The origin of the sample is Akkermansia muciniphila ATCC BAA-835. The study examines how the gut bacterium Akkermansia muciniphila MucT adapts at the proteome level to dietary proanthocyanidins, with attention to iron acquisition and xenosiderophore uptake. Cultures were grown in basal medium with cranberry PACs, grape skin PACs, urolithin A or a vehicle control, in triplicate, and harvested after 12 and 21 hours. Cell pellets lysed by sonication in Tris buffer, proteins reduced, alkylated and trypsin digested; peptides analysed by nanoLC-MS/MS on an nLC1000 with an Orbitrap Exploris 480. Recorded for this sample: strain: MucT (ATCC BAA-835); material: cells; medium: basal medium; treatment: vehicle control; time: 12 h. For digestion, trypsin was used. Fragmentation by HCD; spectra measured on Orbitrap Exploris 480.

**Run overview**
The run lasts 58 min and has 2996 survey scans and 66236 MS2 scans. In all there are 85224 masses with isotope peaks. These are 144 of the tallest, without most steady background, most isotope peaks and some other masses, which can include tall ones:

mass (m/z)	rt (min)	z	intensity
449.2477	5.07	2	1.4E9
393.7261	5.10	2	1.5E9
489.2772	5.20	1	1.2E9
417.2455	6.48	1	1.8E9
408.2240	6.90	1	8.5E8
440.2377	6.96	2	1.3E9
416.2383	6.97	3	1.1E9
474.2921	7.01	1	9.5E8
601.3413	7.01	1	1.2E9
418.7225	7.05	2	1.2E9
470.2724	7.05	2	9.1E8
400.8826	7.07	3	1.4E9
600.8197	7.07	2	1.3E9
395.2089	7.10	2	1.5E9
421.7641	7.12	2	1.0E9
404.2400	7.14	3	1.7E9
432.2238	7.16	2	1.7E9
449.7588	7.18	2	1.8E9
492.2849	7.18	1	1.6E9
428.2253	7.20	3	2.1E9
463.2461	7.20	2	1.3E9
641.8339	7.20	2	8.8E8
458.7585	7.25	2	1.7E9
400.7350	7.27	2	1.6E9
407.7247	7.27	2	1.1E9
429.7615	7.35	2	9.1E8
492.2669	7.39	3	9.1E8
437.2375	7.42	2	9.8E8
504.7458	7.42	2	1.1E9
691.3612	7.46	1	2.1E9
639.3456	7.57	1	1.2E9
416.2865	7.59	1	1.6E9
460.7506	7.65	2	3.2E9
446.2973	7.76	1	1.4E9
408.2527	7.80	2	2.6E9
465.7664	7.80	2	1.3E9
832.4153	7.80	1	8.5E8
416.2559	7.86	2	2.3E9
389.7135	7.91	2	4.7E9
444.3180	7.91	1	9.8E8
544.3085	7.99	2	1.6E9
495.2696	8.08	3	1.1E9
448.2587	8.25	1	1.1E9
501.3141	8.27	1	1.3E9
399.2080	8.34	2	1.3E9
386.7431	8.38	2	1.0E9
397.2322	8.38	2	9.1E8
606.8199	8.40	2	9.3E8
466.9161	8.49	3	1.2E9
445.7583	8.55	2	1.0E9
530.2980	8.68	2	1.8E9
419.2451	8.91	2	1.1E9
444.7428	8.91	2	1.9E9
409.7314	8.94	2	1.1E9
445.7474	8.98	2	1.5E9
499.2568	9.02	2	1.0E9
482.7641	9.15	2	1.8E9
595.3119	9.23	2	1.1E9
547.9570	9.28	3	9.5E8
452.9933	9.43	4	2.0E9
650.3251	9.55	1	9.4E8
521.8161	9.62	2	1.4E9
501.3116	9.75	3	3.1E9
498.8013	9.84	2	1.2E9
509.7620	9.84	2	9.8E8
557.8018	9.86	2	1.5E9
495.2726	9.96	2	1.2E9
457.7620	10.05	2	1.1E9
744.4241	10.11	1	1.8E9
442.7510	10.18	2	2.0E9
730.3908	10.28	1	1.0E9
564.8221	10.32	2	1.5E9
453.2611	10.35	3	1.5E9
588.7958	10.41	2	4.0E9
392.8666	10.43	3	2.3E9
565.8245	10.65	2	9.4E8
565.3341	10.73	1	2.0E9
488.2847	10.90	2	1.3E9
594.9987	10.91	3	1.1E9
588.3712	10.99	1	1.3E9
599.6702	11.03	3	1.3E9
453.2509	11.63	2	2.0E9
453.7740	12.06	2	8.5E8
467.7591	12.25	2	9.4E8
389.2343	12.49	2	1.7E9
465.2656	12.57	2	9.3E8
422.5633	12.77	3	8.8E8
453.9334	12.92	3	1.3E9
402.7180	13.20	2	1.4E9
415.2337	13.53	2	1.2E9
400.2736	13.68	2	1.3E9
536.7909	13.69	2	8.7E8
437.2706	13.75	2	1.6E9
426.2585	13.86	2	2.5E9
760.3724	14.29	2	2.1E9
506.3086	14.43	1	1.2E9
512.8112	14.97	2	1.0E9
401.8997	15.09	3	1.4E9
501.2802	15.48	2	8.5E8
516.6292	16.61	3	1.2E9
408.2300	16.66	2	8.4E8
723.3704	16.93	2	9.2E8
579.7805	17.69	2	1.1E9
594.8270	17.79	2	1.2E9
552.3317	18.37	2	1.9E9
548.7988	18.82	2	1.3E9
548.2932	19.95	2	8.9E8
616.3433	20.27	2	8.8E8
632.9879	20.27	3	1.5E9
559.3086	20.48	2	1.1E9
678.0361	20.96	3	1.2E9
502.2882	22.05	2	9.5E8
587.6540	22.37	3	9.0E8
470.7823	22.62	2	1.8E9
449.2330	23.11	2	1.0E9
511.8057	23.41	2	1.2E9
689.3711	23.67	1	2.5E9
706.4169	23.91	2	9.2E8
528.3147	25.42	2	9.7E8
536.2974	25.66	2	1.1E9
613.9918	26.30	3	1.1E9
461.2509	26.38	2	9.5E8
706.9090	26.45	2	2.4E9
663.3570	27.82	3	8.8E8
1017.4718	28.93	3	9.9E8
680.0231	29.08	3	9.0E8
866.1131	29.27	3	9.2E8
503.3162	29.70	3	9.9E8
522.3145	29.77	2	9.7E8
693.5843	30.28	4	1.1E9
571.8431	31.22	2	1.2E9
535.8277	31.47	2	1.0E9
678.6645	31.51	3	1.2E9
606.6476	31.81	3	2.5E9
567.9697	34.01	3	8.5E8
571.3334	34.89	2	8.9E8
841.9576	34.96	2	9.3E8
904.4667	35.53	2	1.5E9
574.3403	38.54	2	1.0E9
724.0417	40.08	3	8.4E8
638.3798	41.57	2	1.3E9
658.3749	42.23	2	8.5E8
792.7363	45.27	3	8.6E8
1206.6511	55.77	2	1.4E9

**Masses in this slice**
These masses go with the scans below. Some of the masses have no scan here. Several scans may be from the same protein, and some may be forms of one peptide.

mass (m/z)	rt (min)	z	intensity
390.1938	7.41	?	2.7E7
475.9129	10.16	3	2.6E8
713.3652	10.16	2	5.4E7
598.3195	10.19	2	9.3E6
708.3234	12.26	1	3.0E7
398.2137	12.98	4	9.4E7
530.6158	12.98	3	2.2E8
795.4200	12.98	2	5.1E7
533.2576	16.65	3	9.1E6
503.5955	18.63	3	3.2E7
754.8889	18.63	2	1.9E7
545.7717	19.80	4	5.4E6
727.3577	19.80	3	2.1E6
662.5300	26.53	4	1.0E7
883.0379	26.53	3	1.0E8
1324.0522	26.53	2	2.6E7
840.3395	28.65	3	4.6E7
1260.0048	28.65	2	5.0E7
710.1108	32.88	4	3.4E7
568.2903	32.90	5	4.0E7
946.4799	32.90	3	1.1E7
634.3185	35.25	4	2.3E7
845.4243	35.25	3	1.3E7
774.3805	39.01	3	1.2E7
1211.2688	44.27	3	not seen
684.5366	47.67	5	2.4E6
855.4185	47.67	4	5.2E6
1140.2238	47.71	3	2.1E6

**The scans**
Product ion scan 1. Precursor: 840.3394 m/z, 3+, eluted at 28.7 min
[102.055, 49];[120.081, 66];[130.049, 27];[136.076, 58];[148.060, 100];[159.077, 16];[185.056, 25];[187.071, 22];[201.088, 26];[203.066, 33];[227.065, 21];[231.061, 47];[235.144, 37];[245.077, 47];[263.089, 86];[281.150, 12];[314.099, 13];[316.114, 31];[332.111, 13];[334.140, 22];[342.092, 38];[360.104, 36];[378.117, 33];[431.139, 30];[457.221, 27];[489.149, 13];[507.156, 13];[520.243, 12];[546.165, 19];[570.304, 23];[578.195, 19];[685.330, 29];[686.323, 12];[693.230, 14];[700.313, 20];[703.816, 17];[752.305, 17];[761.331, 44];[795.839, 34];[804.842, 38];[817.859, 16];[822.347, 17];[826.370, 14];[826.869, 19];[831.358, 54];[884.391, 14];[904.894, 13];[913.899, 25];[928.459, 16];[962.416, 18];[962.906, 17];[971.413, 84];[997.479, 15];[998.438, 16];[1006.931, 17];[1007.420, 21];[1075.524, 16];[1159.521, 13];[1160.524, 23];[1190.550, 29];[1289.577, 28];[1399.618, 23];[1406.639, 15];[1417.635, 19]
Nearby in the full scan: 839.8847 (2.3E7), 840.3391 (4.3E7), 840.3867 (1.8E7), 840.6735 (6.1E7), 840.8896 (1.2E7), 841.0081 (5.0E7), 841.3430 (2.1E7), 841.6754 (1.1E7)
Sequence: FTAHLDKDFDSEDSAFDAEDDE - confident
From: Translation initiation factor IF-3 (infC, B2UMJ5)
Ions assigned: 148.060 y1; 263.089 y2; 378.117 y3; 507.156 y4; 578.195 y5; 693.230 y6; 457.221 b4; 570.304 b5; 685.330 b6; 928.459 b8; 1075.524 b9; 1190.550 b10; 1406.639 b12; 703.816 b12++; 761.331 b13++; 804.842 b14++; 913.899 b16++; 971.413 b17++; 1006.931 b18++; 130.049 y1-H2O; 245.077 y2-H2O; 360.104 y3-H2O; 489.149 y4-H2O; 795.839 b14-H2O++; 831.358 b15-H2O++; 904.894 b16-H2O++; 962.416 b17-H2O++; 962.906 b17-NH3++; 159.077 internal-SA; 185.056 internal-DS-H2O; 187.071 internal-DA; 201.088 internal-AE; 203.066 internal-DS; 231.061 internal-DD; 314.099 internal-DSE-H2O; 316.114 internal-DAE; 332.111 internal-DSE; 334.140 internal-AFD; 431.139 internal-DAED; 102.055 imm(E); 120.081 imm(F)

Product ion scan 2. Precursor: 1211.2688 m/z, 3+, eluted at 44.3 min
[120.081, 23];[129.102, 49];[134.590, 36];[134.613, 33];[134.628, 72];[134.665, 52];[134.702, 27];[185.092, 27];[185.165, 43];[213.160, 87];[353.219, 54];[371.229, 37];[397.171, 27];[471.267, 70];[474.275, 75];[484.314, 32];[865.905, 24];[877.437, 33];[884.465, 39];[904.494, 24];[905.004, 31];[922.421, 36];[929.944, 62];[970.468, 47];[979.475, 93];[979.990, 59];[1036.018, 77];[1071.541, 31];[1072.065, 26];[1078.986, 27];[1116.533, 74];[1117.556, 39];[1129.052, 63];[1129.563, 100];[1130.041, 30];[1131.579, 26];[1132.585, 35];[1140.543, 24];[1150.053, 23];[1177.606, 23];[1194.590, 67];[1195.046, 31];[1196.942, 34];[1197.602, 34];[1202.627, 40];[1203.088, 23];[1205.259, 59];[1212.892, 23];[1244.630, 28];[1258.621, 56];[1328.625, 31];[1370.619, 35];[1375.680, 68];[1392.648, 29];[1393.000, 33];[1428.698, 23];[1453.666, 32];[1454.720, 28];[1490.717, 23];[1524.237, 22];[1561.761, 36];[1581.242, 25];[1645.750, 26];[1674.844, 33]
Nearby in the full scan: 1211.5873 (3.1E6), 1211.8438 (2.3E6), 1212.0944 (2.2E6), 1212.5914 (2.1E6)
Sequence: GRENAHQELGYDVFNKVIADMKTMAQVDQAPR - fairly confident
From: Translation initiation factor IF-3 (infC, B2UMJ5)
Ions assigned: 471.267 y4; 884.465 y8; 1116.533 y10; 1244.630 y11; 1375.680 y12; 1490.717 y13; 1561.761 y14; 1674.844 y15; 1131.579 y20++; 922.421 b8; 1370.619 b12; 865.905 b15++; 929.944 b16++; 979.475 b17++; 1036.018 b18++; 1071.541 b19++; 1129.052 b20++; 1194.590 b21++; 1258.621 b22++; 1581.242 b28++; 970.468 b17-H2O++; 1205.259 p-H2O+++; 185.165 internal-VI-CO; 213.160 internal-VI; 120.081 imm(F); 1129.563 b20++ 13C

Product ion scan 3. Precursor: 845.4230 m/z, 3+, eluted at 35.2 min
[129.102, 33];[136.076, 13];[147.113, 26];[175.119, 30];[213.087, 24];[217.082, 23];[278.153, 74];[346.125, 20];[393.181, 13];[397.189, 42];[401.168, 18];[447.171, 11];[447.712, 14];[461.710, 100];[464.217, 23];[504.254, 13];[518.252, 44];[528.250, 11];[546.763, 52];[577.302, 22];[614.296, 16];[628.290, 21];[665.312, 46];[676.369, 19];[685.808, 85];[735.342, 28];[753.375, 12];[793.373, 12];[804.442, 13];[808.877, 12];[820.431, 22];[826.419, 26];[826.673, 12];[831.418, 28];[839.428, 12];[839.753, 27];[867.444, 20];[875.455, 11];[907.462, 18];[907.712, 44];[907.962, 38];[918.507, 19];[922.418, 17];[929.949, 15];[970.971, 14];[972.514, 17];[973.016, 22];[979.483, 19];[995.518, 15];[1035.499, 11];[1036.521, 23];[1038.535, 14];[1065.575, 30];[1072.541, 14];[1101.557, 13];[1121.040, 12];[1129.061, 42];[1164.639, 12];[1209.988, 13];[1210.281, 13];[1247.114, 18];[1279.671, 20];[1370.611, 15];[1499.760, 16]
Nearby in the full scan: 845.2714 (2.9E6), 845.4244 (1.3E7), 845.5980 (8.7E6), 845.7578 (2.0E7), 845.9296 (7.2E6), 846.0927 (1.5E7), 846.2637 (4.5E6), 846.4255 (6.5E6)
Relative to scan 2, the neutral mass is about 1097.54 Da lighter. Shared peaks include scan 2's b8, b12, b16++, b17++ and b20++. Moved by the same mass: scan 2's y13 to 393.181 (y3 here), y14 to 464.217 (y4 here), y15 to 577.302 (y5 here).
Sequence: GRENAHQELGYDVFNKVIADMK - confident
From: Translation initiation factor IF-3 (infC, B2UMJ5)
Ions assigned: 147.113 y1; 278.153 y2; 393.181 y3; 464.217 y4; 577.302 y5; 676.369 y6; 918.507 y8; 1065.575 y9; 1164.639 y10; 1279.671 y11; 1499.760 y13; 826.419 y21+++; 528.250 b5; 665.312 b6; 793.373 b7; 397.189 b7++; 922.418 b8; 461.710 b8++; 1035.499 b9; 518.252 b9++; 546.763 b10++; 628.290 b11++; 1370.611 b12; 685.808 b12++; 735.342 b13++; 808.877 b14++; 929.949 b16++; 979.483 b17++; 1129.061 b20++; 129.102 y1-H2O; 970.971 b17-NH3++; 839.753 p-NH3+++; 136.076 imm(Y)

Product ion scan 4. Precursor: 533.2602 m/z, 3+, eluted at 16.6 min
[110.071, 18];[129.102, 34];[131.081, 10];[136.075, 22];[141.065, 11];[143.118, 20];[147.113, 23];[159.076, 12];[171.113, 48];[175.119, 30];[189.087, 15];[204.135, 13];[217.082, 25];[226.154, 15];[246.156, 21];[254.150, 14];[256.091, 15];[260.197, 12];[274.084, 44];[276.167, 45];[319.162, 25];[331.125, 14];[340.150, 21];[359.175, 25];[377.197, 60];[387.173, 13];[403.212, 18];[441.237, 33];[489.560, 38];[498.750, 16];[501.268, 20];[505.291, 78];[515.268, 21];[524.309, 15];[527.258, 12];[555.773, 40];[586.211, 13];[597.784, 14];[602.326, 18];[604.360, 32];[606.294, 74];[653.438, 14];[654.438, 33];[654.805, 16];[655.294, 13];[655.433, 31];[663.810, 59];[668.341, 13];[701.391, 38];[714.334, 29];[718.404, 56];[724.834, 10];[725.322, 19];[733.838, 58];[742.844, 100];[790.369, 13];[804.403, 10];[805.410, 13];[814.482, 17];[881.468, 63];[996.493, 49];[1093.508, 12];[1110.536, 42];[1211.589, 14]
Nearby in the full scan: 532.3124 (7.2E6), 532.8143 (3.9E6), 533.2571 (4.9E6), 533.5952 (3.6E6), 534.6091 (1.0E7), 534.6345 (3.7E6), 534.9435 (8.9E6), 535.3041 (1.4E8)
Sequence: IGTDTNDYNVKMAR - confident
From: Translation initiation factor IF-3 (infC, B2UMJ5)
Ions assigned: 175.119 y1; 246.156 y2; 377.197 y3; 505.291 y4; 604.360 y5; 718.404 y6; 881.468 y7; 441.237 y7++; 996.493 y8; 498.750 y8++; 1110.536 y9; 555.773 y9++; 1211.589 y10; 606.294 y10++; 663.810 y11++; 714.334 y12++; 742.844 y13++; 171.113 b2; 1093.508 y9-NH3; 597.784 y10-NH3++; 654.805 y11-H2O++; 655.294 y11-NH3++; 733.838 y13-H2O++; 254.150 b3-H2O; 143.118 a2; 527.258 p-H2O+++; 131.081 internal-GT-CO; 141.065 internal-GT-H2O; 159.076 internal-GT; 189.087 internal-TD-CO; 217.082 internal-TD; 331.125 internal-DTN; 136.075 imm(Y)

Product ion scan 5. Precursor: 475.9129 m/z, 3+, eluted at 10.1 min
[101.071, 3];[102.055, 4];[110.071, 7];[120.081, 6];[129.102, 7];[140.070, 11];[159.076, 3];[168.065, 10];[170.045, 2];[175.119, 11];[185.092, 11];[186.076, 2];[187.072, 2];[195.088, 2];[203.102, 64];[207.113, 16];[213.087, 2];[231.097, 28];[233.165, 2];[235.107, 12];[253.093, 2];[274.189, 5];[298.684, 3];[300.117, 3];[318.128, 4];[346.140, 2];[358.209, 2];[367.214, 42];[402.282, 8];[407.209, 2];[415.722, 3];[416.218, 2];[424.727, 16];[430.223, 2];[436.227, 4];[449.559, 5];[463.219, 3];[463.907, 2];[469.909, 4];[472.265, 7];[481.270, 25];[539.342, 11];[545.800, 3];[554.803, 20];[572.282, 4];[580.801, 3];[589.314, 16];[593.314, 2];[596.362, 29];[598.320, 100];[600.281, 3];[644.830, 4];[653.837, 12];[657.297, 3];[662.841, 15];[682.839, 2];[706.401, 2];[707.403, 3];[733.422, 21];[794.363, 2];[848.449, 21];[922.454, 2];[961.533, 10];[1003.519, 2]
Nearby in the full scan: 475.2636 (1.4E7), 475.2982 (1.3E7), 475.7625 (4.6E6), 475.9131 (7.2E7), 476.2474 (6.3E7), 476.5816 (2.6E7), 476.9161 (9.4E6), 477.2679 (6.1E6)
Sequence: TESFLDHGHKVR - confident
From: Translation initiation factor IF-3 (infC, B2UMJ5)
Ions assigned: 175.119 y1; 274.189 y2; 402.282 y3; 539.342 y4; 596.362 y5; 298.684 y5++; 733.422 y6; 367.214 y6++; 848.449 y7; 424.727 y7++; 961.533 y8; 481.270 y8++; 554.803 y9++; 598.320 y10++; 662.841 y11++; 231.097 b2; 318.128 b3; 415.722 y7-H2O++; 416.218 y7-NH3++; 472.265 y8-H2O++; 545.800 y9-H2O++; 589.314 y10-H2O++; 653.837 y11-H2O++; 213.087 b2-H2O; 300.117 b3-H2O; 203.102 a2; 469.909 p-H2O+++; 195.088 internal-HG; 207.113 internal-SF-CO; 235.107 internal-SF; 253.093 internal-DH; 463.219 internal-SFLD; 102.055 imm(E); 110.071 imm(H); 120.081 imm(F)

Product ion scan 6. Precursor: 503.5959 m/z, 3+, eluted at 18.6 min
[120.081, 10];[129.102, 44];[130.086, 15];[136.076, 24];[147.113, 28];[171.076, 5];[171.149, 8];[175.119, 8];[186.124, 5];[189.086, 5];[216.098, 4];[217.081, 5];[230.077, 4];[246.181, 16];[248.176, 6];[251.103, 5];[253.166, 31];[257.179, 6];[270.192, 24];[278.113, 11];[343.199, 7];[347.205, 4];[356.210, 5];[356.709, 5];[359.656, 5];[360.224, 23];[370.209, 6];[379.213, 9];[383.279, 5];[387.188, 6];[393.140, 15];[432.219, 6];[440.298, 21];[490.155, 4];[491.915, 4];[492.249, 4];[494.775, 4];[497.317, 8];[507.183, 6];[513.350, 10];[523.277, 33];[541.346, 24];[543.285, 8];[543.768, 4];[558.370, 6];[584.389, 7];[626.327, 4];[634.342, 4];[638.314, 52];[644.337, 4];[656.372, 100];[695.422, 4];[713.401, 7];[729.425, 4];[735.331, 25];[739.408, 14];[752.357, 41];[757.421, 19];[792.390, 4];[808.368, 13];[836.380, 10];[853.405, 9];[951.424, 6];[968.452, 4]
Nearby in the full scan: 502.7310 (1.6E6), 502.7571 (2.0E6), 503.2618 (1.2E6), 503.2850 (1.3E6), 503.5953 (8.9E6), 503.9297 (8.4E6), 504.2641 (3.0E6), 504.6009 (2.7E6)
Sequence: LRIGTDTNDYNVK - confident
From: Translation initiation factor IF-3 (infC, B2UMJ5)
Ions assigned: 147.113 y1; 246.181 y2; 360.224 y3; 638.314 y5; 752.357 y6; 853.405 y7; 270.192 b2; 383.279 b3; 440.298 b4; 541.346 b5; 656.372 b6; 757.421 b7; 379.213 b7++; 129.102 y1-H2O; 130.086 y1-NH3; 343.199 y3-NH3; 735.331 y6-NH3; 836.380 y7-NH3; 253.166 b2-NH3; 739.408 b7-H2O; 370.209 b7-H2O++; 513.350 a5; 729.425 a7; 189.086 internal-TD-CO; 216.098 internal-TN; 217.081 internal-TD; 230.077 internal-ND; 278.113 internal-YN; 387.188 internal-IGTD; 393.140 internal-NDY; 507.183 internal-NDYN; 136.076 imm(Y)

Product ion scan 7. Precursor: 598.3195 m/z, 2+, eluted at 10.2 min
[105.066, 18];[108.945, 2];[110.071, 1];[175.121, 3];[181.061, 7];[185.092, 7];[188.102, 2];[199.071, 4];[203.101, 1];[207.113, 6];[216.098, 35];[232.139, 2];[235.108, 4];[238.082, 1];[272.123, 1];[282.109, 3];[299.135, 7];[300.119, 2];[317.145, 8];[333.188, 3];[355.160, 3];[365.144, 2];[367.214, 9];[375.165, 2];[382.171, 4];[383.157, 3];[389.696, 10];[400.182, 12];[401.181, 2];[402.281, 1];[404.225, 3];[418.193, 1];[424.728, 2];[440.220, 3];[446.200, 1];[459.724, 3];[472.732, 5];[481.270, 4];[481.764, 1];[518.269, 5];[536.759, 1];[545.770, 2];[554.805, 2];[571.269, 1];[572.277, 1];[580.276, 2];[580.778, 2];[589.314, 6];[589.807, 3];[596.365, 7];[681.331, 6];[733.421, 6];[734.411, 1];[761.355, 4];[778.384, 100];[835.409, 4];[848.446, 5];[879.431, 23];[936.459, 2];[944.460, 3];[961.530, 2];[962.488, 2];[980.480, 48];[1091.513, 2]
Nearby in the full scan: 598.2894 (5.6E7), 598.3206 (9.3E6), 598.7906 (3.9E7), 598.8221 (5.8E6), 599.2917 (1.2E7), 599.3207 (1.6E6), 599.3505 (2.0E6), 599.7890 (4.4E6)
Relative to scan 5, this peptide measures about 230.09 Da lighter. Shared peaks include that scan's y5, y6, y6++, y7, y7++, y8, y8++ and y9++.
Sequence: SFLDHGHKVR - fairly confident
From: Translation initiation factor IF-3 (infC, B2UMJ5)
Ions assigned: 175.121 y1; 402.281 y3; 596.365 y5; 733.421 y6; 367.214 y6++; 848.446 y7; 424.728 y7++; 961.530 y8; 481.270 y8++; 554.805 y9++; 235.108 b2; 207.113 a2; 589.314 p-H2O++; 589.807 p-NH3++; 110.071 imm(H)

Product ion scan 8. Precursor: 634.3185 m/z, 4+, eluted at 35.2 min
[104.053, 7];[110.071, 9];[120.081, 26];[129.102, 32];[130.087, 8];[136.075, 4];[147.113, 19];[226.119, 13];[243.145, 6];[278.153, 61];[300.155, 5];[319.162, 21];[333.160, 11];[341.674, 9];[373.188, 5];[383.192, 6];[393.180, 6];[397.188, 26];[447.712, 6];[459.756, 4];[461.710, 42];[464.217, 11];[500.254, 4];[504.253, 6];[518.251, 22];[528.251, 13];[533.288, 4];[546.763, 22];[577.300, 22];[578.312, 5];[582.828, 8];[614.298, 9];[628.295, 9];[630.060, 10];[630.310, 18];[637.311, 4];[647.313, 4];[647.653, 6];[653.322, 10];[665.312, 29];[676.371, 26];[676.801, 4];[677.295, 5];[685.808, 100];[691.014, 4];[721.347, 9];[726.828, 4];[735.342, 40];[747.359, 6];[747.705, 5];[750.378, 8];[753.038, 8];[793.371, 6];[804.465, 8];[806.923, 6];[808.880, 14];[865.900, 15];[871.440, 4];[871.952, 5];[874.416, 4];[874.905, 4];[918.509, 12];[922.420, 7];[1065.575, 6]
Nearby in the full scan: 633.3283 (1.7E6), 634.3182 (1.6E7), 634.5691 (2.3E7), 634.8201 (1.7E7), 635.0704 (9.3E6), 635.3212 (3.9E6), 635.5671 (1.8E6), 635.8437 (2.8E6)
Same neutral mass as scan 3, in a different charge state and at about the same time. The peaks in common include that scan's y1, y2, y3, y4, y5, y6, y8 and y9.
Sequence: GRENAHQELGYDVFNKVIADMK - confident
From: Translation initiation factor IF-3 (infC, B2UMJ5)
Ions assigned: 147.113 y1; 278.153 y2; 393.180 y3; 464.217 y4; 577.300 y5; 676.371 y6; 804.465 y7; 918.509 y8; 459.756 y8++; 1065.575 y9; 533.288 y9++; 582.828 y10++; 750.378 y13++; 806.923 y14++; 871.440 y15++; 528.251 b5; 665.312 b6; 333.160 b6++; 793.371 b7; 397.188 b7++; 922.420 b8; 461.710 b8++; 518.251 b9++; 546.763 b10++; 628.295 b11++; 685.808 b12++; 735.342 b13++; 808.880 b14++; 865.900 b15++; 653.322 b17+++; 691.014 b18+++; 753.038 b20+++; 129.102 y1-H2O; 130.087 y1-NH3; 676.801 b12-H2O++; 677.295 b12-NH3++; 726.828 b13-NH3++; 500.254 a5; 630.060 p-NH3++++; 243.145 internal-NK; 300.155 internal-ELG; 104.053 imm(M); 110.071 imm(H); 120.081 imm(F); 136.075 imm(Y); 630.310 p-NH3++++ 13C

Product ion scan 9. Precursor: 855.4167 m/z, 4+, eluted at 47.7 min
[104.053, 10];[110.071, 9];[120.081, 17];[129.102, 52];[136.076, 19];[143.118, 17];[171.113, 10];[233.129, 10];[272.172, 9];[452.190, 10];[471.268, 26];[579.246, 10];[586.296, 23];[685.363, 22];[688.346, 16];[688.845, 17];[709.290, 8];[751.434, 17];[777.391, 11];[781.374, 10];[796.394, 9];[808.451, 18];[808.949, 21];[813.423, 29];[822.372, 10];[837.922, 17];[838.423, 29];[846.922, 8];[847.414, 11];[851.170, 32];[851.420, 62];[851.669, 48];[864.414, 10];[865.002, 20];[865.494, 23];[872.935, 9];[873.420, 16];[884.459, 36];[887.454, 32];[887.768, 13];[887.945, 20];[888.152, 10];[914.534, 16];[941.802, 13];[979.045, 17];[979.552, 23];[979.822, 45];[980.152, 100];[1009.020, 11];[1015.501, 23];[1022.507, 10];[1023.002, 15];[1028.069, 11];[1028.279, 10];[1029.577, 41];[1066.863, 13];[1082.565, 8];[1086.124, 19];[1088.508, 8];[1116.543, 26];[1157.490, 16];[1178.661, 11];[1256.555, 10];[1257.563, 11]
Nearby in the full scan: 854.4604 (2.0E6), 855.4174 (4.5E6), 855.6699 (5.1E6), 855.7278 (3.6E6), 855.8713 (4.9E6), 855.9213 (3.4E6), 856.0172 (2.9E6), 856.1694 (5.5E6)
Against scan 2, the neutral mass is about 213.15 Da lighter. Recurring here: scan 2's y4, y8 and y10. Shifted by that mass: that scan's b8 to 709.290 (b6 here), b12 to 1157.490 (b10 here).
Sequence: ENAHQELGYDVFNKVIADMKTMAQVDQAPR - confident
From: Translation initiation factor IF-3 (infC, B2UMJ5)
Ions assigned: 272.172 y2; 471.268 y4; 586.296 y5; 685.363 y6; 813.423 y7; 884.459 y8; 1015.501 y9; 1116.543 y10; 688.346 y12++; 781.374 y14++; 837.922 y15++; 887.454 y16++; 452.190 b4; 709.290 b6; 822.372 b7; 1157.490 b10; 579.246 b10++; 1256.555 b11; 796.394 y7-NH3; 864.414 b15-NH3++; 851.170 p-NH3++++; 104.053 imm(M); 110.071 imm(H); 120.081 imm(F); 136.076 imm(Y); 688.845 y12++ 13C; 838.423 y15++ 13C; 851.420 p-NH3++++ 13C; 851.669 p-NH3++++ 13C2; 1257.563 b11 13C

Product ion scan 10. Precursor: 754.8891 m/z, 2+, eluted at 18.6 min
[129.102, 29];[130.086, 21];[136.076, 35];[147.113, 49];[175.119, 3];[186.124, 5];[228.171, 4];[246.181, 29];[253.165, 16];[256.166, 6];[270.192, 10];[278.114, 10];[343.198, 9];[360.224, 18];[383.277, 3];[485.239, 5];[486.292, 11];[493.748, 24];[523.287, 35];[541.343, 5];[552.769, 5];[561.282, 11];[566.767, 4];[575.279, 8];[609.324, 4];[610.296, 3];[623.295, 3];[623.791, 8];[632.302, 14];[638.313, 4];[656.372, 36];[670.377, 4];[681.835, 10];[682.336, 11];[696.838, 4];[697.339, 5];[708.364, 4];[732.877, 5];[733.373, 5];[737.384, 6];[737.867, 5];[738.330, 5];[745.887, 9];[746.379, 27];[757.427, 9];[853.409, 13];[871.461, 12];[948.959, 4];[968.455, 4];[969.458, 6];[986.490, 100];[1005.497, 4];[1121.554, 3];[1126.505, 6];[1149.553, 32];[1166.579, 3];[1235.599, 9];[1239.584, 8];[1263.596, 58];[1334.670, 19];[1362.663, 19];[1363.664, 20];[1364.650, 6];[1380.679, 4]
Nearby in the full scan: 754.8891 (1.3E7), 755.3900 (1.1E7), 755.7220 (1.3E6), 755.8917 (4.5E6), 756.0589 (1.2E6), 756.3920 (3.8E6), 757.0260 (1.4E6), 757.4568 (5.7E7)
The same neutral mass as scan 6, at another charge and at about the same time. Recurring here: that scan's b5, b6, b7, y1, y2, y3, y5 and y7.
Sequence: LRIGTDTNDYNVK - confident
From: Translation initiation factor IF-3 (infC, B2UMJ5)
Ions assigned: 147.113 y1; 246.181 y2; 360.224 y3; 523.287 y4; 638.313 y5; 853.409 y7; 1126.505 y10; 1239.584 y11; 270.192 b2; 383.277 b3; 541.343 b5; 656.372 b6; 757.427 b7; 871.461 b8; 986.490 b9; 493.748 b9++; 1149.553 b10; 575.279 b10++; 1263.596 b11; 632.302 b11++; 1362.663 b12; 681.835 b12++; 129.102 y1-H2O; 130.086 y1-NH3; 228.171 y2-H2O; 343.198 y3-NH3; 253.165 b2-NH3; 969.458 b9-NH3; 485.239 b9-NH3++; 566.767 b10-NH3++; 623.295 b11-H2O++; 623.791 b11-NH3++; 1121.554 a10; 1235.599 a11; 1334.670 a12; 745.887 p-H2O++; 746.379 p-NH3++; 278.114 internal-YN; 136.076 imm(Y); 682.336 b12++ 13C; 1363.664 b12 13C

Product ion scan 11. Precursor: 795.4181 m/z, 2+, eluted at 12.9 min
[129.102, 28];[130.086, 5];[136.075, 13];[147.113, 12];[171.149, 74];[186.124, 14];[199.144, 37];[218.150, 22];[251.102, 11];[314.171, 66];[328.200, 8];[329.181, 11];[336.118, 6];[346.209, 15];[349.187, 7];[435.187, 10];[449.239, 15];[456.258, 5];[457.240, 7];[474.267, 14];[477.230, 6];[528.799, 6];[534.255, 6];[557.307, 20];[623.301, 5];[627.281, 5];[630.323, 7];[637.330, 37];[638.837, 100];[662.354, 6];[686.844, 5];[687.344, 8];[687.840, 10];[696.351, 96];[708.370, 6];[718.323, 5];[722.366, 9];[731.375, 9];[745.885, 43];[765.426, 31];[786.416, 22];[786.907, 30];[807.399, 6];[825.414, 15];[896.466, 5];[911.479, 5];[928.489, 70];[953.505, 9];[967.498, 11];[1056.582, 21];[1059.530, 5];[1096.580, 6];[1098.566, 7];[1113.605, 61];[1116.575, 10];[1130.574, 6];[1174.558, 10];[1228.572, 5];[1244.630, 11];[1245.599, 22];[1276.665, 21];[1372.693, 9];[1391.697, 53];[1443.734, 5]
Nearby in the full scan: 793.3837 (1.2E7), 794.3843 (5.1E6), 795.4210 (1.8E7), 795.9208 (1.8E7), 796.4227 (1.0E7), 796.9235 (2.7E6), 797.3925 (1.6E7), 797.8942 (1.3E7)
Sequence: VVDYGKYKYQQAK - confident
From: Translation initiation factor IF-3 (infC, B2UMJ5)
Ions assigned: 147.113 y1; 218.150 y2; 346.209 y3; 474.267 y4; 637.330 y5; 765.426 y6; 928.489 y7; 1056.582 y8; 528.799 y8++; 1113.605 y9; 557.307 y9++; 1276.665 y10; 638.837 y10++; 1391.697 y11; 696.351 y11++; 745.885 y12++; 199.144 b2; 314.171 b3; 477.230 b4; 534.255 b5; 662.354 b6; 825.414 b7; 953.505 b8; 1116.575 b9; 1244.630 b10; 1372.693 b11; 686.844 b11++; 1443.734 b12; 722.366 b12++; 129.102 y1-H2O; 130.086 y1-NH3; 328.200 y3-H2O; 329.181 y3-NH3; 456.258 y4-H2O; 457.240 y4-NH3; 1096.580 y9-NH3; 630.323 y10-NH3++; 687.344 y11-H2O++; 687.840 y11-NH3++; 807.399 b7-H2O; 1098.566 b9-H2O; 171.149 a2; 449.239 a4; 786.416 p-H2O++; 786.907 p-NH3++; 186.124 internal-GK; 336.118 internal-DYG; 349.187 internal-YGK; 435.187 internal-VDYG; 136.075 imm(Y)

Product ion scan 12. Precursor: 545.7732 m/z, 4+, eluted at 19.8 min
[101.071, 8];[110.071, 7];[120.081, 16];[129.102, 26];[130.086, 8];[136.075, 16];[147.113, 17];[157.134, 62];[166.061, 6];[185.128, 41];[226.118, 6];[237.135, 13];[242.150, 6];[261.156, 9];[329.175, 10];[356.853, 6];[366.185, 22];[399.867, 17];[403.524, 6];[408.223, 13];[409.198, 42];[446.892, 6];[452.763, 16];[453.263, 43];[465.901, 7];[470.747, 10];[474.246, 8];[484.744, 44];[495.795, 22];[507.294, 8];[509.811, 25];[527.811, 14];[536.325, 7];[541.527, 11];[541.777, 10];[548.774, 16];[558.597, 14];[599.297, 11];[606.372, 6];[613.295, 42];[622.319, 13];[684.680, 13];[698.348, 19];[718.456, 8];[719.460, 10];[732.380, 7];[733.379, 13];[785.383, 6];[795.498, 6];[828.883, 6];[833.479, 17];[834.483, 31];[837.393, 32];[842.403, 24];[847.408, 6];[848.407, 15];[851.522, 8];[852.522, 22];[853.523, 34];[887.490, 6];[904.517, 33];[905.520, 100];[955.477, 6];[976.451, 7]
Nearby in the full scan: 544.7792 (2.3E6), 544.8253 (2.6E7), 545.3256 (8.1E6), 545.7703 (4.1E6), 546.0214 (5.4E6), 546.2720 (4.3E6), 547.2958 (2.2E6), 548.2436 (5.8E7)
Sequence: FRGRENAHQELGYDVFNK - confident
From: Translation initiation factor IF-3 (infC, B2UMJ5)
Ions assigned: 147.113 y1; 261.156 y2; 408.223 y3; 507.294 y4; 622.319 y5; 785.383 y6; 842.403 y7; 484.744 b8++; 548.774 b9++; 366.185 b9+++; 613.295 b10++; 409.198 b10+++; 446.892 b11+++; 698.348 b12++; 465.901 b12+++; 837.393 b14++; 558.597 b14+++; 129.102 y1-H2O; 130.086 y1-NH3; 828.883 b14-NH3++; 101.071 imm(Q); 110.071 imm(H); 120.081 imm(F); 136.075 imm(Y)

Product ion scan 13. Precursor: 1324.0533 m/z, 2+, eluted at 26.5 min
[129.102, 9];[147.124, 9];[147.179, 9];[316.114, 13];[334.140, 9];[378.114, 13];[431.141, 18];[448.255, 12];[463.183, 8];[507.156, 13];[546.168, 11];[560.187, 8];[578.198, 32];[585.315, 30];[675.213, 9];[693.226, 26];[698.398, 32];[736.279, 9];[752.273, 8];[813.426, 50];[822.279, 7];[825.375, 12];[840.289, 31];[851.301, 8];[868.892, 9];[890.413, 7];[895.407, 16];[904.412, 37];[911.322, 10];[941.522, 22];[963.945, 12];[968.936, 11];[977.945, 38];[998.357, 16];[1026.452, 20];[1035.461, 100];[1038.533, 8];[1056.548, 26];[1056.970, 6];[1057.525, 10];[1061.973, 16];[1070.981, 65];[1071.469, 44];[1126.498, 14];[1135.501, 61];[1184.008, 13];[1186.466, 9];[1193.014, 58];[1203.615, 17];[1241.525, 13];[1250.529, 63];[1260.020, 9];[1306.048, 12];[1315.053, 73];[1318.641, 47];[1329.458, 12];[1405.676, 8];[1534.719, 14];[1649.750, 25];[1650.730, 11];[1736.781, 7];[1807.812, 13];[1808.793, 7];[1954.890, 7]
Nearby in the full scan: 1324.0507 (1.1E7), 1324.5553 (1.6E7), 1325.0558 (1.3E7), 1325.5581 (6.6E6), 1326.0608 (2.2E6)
Compared with scan 1, the neutral mass is about 128.10 Da heavier. The peaks in common include that scan's y3, y4, y5 and y6. Shifted by that mass: that scan's b4 to 585.315 (b5 here), b5 to 698.398 (b6 here), b6 to 813.426 (b7 here), b8 to 1056.548 (b9 here), b9 to 1203.615 (b10 here).
Sequence: KFTAHLDKDFDSEDSAFDAEDDE - confident
From: Translation initiation factor IF-3 (infC, B2UMJ5)
Ions assigned: 378.114 y3; 507.156 y4; 578.198 y5; 693.226 y6; 840.289 y7; 911.322 y8; 998.357 y9; 1329.458 y12; 1186.466 y21++; 448.255 b4; 585.315 b5; 698.398 b6; 813.426 b7; 941.522 b8; 1056.548 b9; 1203.615 b10; 1318.641 b11; 1405.676 b12; 1534.719 b13; 1649.750 b14; 825.375 b14++; 1736.781 b15; 868.892 b15++; 1807.812 b16; 904.412 b16++; 1954.890 b17; 977.945 b17++; 1035.461 b18++; 1070.981 b19++; 1135.501 b20++; 1193.014 b21++; 1250.529 b22++; 560.187 y5-H2O; 675.213 y6-H2O; 822.279 y7-H2O; 1038.533 b9-H2O; 895.407 b16-H2O++; 968.936 b17-H2O++; 1026.452 b18-H2O++; 1061.973 b19-H2O++; 1126.498 b20-H2O++; 1184.008 b21-H2O++; 1241.525 b22-H2O++; 1315.053 p-H2O++; 316.114 internal-DAE; 334.140 internal-AFD; 431.141 internal-DAED; 463.183 internal-FDAE

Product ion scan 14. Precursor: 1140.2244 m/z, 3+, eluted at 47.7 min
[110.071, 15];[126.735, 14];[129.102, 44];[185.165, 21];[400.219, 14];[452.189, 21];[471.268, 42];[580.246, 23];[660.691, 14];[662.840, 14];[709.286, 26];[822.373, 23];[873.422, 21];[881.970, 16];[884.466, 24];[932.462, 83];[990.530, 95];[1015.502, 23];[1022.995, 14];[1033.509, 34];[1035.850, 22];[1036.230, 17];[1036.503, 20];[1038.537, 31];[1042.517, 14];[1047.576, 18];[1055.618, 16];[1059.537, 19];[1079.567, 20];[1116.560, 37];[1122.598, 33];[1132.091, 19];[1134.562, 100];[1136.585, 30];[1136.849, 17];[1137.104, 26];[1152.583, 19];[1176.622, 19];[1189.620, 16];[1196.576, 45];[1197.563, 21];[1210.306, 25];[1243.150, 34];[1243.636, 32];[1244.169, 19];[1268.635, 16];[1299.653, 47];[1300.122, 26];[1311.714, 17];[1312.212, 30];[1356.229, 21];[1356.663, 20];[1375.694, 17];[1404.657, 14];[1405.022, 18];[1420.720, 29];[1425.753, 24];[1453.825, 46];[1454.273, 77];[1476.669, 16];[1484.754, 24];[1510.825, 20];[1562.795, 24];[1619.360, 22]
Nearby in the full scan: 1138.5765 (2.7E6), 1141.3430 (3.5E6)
The same neutral mass as scan 9, in a different charge state and at about the same time. The peaks in common include scan 9's b4, b6, b7, y4, y8, y9 and y10.
Sequence: ENAHQELGYDVFNKVIADMKTMAQVDQAPR - fairly confident
From: Translation initiation factor IF-3 (infC, B2UMJ5)
Ions assigned: 471.268 y4; 884.466 y8; 1015.502 y9; 1116.560 y10; 1375.694 y12; 452.189 b4; 580.246 b5; 709.286 b6; 822.373 b7; 1122.598 y20-H2O++; 1134.562 p-NH3+++; 110.071 imm(H)

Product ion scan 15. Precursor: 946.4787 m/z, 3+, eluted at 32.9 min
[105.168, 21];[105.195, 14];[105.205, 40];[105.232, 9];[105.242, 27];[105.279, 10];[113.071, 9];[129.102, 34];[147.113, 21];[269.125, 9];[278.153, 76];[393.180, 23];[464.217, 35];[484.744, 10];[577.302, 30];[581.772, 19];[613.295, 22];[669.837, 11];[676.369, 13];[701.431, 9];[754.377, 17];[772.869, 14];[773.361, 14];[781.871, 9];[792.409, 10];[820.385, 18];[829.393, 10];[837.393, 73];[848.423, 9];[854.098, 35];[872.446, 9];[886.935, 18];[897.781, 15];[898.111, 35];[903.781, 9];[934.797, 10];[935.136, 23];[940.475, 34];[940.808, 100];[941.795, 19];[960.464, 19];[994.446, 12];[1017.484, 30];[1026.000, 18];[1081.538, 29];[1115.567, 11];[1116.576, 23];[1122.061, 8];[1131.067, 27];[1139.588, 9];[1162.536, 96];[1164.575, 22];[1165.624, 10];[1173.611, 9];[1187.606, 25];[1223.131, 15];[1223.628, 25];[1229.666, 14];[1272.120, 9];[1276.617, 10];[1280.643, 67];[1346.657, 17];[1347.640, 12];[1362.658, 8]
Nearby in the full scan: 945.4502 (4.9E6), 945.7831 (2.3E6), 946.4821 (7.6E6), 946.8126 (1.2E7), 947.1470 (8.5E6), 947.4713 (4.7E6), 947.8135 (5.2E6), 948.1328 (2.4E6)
Against scan 3, this peptide measures about 303.17 Da heavier. Recurring here: that scan's y1, y2, y3, y4, y5 and y6. Shifted by that mass, divided by the ion's charge: that scan's b8++ to 613.295 (b10++ here), b9++ to 669.837 (b11++ here), b12++ to 837.393 (b14++ here), b13++ to 886.935 (b15++ here), b14++ to 960.464 (b16++ here).
Sequence: FRGRENAHQELGYDVFNKVIADMK - confident
From: Translation initiation factor IF-3 (infC, B2UMJ5)
Ions assigned: 147.113 y1; 278.153 y2; 393.180 y3; 464.217 y4; 577.302 y5; 676.369 y6; 484.744 b8++; 613.295 b10++; 669.837 b11++; 837.393 b14++; 886.935 b15++; 960.464 b16++; 1017.484 b17++; 1081.538 b18++; 1131.067 b19++; 1187.606 b20++; 1223.131 b21++; 1280.643 b22++; 129.102 y1-H2O; 1122.061 b19-H2O++; 1272.120 b22-NH3++; 940.475 p-H2O+++; 940.808 p-NH3+++; 1223.628 b21++ 13C

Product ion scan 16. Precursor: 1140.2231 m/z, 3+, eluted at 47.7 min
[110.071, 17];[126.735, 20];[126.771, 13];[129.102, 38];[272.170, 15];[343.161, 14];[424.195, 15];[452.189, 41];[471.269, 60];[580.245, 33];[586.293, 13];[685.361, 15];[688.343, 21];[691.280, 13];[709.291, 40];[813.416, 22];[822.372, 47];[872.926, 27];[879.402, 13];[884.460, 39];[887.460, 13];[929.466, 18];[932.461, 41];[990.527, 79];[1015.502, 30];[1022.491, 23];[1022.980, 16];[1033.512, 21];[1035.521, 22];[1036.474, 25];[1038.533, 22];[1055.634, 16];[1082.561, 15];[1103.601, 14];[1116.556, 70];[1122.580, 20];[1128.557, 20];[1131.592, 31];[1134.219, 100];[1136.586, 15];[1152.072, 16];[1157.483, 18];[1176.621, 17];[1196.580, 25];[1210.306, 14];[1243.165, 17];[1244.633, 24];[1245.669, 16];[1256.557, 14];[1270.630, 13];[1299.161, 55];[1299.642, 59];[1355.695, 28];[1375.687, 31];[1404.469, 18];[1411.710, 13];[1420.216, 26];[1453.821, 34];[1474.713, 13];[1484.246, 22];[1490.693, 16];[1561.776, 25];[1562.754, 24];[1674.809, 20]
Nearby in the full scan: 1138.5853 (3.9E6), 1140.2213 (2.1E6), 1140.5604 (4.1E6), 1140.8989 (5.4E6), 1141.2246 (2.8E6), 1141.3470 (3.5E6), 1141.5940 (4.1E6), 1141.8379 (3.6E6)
The same precursor as scan 14 and at about the same time. Shared peaks include scan 14's b5, b6, b7, y4, y8, y9, y10 and y12.
Sequence: ENAHQELGYDVFNKVIADMKTMAQVDQAPR - confident
From: Translation initiation factor IF-3 (infC, B2UMJ5)
Ions assigned: 272.170 y2; 471.269 y4; 586.293 y5; 685.361 y6; 813.416 y7; 884.460 y8; 1015.502 y9; 1116.556 y10; 1244.633 y11; 1375.687 y12; 688.343 y12++; 1490.693 y13; 1561.776 y14; 1674.809 y15; 887.460 y16++; 1131.592 y20++; 1270.630 y22++; 1299.161 y23++; 1355.695 y24++; 1420.216 y25++; 1484.246 y26++; 1035.521 y27+++; 452.189 b4; 580.245 b5; 709.291 b6; 822.372 b7; 879.402 b8; 1157.483 b10; 1256.557 b11; 872.926 b15++; 929.466 b16++; 1022.491 b18++; 1152.072 b20++; 1474.713 b26++; 1122.580 y20-H2O++; 1411.710 y25-NH3++; 691.280 b6-H2O; 424.195 a4; 1134.219 p-H2O+++; 343.161 internal-QVD; 110.071 imm(H)

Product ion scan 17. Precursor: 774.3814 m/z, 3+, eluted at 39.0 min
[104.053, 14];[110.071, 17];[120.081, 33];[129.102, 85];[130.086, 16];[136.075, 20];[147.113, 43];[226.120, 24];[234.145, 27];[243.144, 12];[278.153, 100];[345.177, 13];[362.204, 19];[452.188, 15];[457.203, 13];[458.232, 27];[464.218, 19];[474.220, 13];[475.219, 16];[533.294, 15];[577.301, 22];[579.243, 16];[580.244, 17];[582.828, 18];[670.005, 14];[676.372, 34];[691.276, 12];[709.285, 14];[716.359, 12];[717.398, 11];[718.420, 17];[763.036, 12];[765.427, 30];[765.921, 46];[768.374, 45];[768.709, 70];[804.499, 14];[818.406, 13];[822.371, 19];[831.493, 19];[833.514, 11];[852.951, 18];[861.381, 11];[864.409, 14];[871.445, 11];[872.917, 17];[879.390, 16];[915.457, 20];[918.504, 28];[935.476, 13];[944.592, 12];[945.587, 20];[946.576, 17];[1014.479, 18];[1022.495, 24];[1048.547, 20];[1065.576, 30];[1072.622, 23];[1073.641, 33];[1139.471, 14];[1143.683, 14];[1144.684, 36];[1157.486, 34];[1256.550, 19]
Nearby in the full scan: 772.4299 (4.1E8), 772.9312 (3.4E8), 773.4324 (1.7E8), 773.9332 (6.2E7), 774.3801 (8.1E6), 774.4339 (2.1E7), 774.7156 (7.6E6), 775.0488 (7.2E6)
Compared with scan 8, this peptide measures about 213.12 Da lighter. Recurring here: that scan's y4, y5, y6, y8, y9, y9++, y10++ and y15++. Shifted by that mass, divided by the ion's charge: that scan's b6 to 452.188 (b4 here), b7 to 580.244 (b5 here), b8 to 709.285 (b6 here), b12++ to 579.243 (b10++ here).
Sequence: ENAHQELGYDVFNKVIADMK - confident
From: Translation initiation factor IF-3 (infC, B2UMJ5)
Ions assigned: 147.113 y1; 278.153 y2; 464.218 y4; 577.301 y5; 676.372 y6; 918.504 y8; 1065.576 y9; 533.294 y9++; 582.828 y10++; 871.445 y15++; 935.476 y16++; 452.188 b4; 580.244 b5; 709.285 b6; 822.371 b7; 879.390 b8; 1157.486 b10; 579.243 b10++; 1256.550 b11; 872.917 b15++; 1022.495 b18++; 129.102 y1-H2O; 130.086 y1-NH3; 1048.547 y9-NH3; 691.276 b6-H2O; 861.381 b8-H2O; 1139.471 b10-H2O; 864.409 b15-NH3++; 768.374 p-H2O+++; 768.709 p-NH3+++; 243.144 internal-NK; 104.053 imm(M); 110.071 imm(H); 120.081 imm(F); 136.075 imm(Y)

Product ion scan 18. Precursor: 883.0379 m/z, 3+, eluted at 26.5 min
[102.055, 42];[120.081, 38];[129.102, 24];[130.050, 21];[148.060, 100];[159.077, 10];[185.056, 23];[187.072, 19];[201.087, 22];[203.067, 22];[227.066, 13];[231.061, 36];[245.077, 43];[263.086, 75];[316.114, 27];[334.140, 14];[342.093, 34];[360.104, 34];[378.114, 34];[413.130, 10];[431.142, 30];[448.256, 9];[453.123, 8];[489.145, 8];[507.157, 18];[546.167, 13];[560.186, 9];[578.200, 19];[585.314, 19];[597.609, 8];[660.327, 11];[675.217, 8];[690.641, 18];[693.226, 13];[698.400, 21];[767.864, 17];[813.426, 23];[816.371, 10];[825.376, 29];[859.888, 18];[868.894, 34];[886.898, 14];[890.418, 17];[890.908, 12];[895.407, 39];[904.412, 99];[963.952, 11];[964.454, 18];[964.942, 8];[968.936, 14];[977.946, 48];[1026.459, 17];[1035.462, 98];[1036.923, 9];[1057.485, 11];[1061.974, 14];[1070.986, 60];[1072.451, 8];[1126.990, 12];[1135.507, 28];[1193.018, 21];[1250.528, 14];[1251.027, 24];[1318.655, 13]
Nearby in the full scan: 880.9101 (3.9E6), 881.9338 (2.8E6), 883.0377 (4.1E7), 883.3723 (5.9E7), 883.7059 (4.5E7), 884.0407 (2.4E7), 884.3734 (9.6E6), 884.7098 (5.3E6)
The same neutral mass as scan 13, at another charge and at about the same time. The peaks in common include that scan's b19++, b20++, b21++, b22++, y3, y4, y5 and y6.
Sequence: KFTAHLDKDFDSEDSAFDAEDDE - confident
From: Translation initiation factor IF-3 (infC, B2UMJ5)
Ions assigned: 148.060 y1; 263.086 y2; 378.114 y3; 507.157 y4; 578.200 y5; 693.226 y6; 448.256 b4; 585.314 b5; 698.400 b6; 813.426 b7; 1318.655 b11; 767.864 b13++; 825.376 b14++; 868.894 b15++; 904.412 b16++; 977.946 b17++; 1035.462 b18++; 1070.986 b19++; 1135.507 b20++; 1193.018 b21++; 1250.528 b22++; 130.050 y1-H2O; 245.077 y2-H2O; 360.104 y3-H2O; 489.145 y4-H2O; 560.186 y5-H2O; 675.217 y6-H2O; 816.371 b14-H2O++; 859.888 b15-H2O++; 895.407 b16-H2O++; 968.936 b17-H2O++; 1026.459 b18-H2O++; 1061.974 b19-H2O++; 1126.990 b20-NH3++; 159.077 internal-SA; 185.056 internal-DS-H2O; 187.072 internal-DA; 201.087 internal-AE; 203.067 internal-DS; 231.061 internal-DD; 316.114 internal-DAE; 334.140 internal-AFD; 431.142 internal-DAED; 102.055 imm(E); 120.081 imm(F); 1251.027 b22++ 13C

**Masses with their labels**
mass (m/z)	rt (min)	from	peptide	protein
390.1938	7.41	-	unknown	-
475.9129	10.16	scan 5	TESFLDHGHKVR	infC
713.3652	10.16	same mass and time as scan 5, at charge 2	TESFLDHGHKVR	infC
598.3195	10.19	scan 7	SFLDHGHKVR	infC
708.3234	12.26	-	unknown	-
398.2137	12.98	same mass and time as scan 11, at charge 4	VVDYGKYKYQQAK	infC
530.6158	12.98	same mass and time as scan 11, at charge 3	VVDYGKYKYQQAK	infC
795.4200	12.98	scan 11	VVDYGKYKYQQAK	infC
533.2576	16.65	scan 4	IGTDTNDYNVKMAR	infC
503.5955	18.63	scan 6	LRIGTDTNDYNVK	infC
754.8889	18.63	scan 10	LRIGTDTNDYNVK	infC
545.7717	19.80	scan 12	FRGRENAHQELGYDVFNK	infC
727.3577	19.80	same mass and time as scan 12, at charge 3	FRGRENAHQELGYDVFNK	infC
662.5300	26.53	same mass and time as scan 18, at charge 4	KFTAHLDKDFDSEDSAFDAEDDE	infC
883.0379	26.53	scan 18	KFTAHLDKDFDSEDSAFDAEDDE	infC
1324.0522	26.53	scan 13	KFTAHLDKDFDSEDSAFDAEDDE	infC
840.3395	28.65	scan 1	FTAHLDKDFDSEDSAFDAEDDE	infC
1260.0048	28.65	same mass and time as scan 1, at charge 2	FTAHLDKDFDSEDSAFDAEDDE	infC
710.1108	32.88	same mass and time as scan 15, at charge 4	FRGRENAHQELGYDVFNKVIADMK	infC
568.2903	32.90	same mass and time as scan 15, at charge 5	FRGRENAHQELGYDVFNKVIADMK	infC
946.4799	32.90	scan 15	FRGRENAHQELGYDVFNKVIADMK	infC
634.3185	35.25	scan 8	GRENAHQELGYDVFNKVIADMK	infC
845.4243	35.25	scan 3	GRENAHQELGYDVFNKVIADMK	infC
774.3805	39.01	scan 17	ENAHQELGYDVFNKVIADMK	infC
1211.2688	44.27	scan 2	GRENAHQELGYDVFNKVIADMKTMAQVDQAPR	infC
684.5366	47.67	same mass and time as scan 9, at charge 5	ENAHQELGYDVFNKVIADMKTMAQVDQAPR	infC
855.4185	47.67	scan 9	ENAHQELGYDVFNKVIADMKTMAQVDQAPR	infC
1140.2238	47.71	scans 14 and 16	ENAHQELGYDVFNKVIADMKTMAQVDQAPR	infC

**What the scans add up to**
- Scans 1, 2, 3, 4, 5, 6, 7, 8, 9, 10, 11, 12, 13, 14, 15, 16, 17 and 18: 13 peptides of Translation initiation factor IF-3 (infC, B2UMJ5). These scans cover residues 75-87, 104-131, 136-169 and 190-212 of its 212 residues.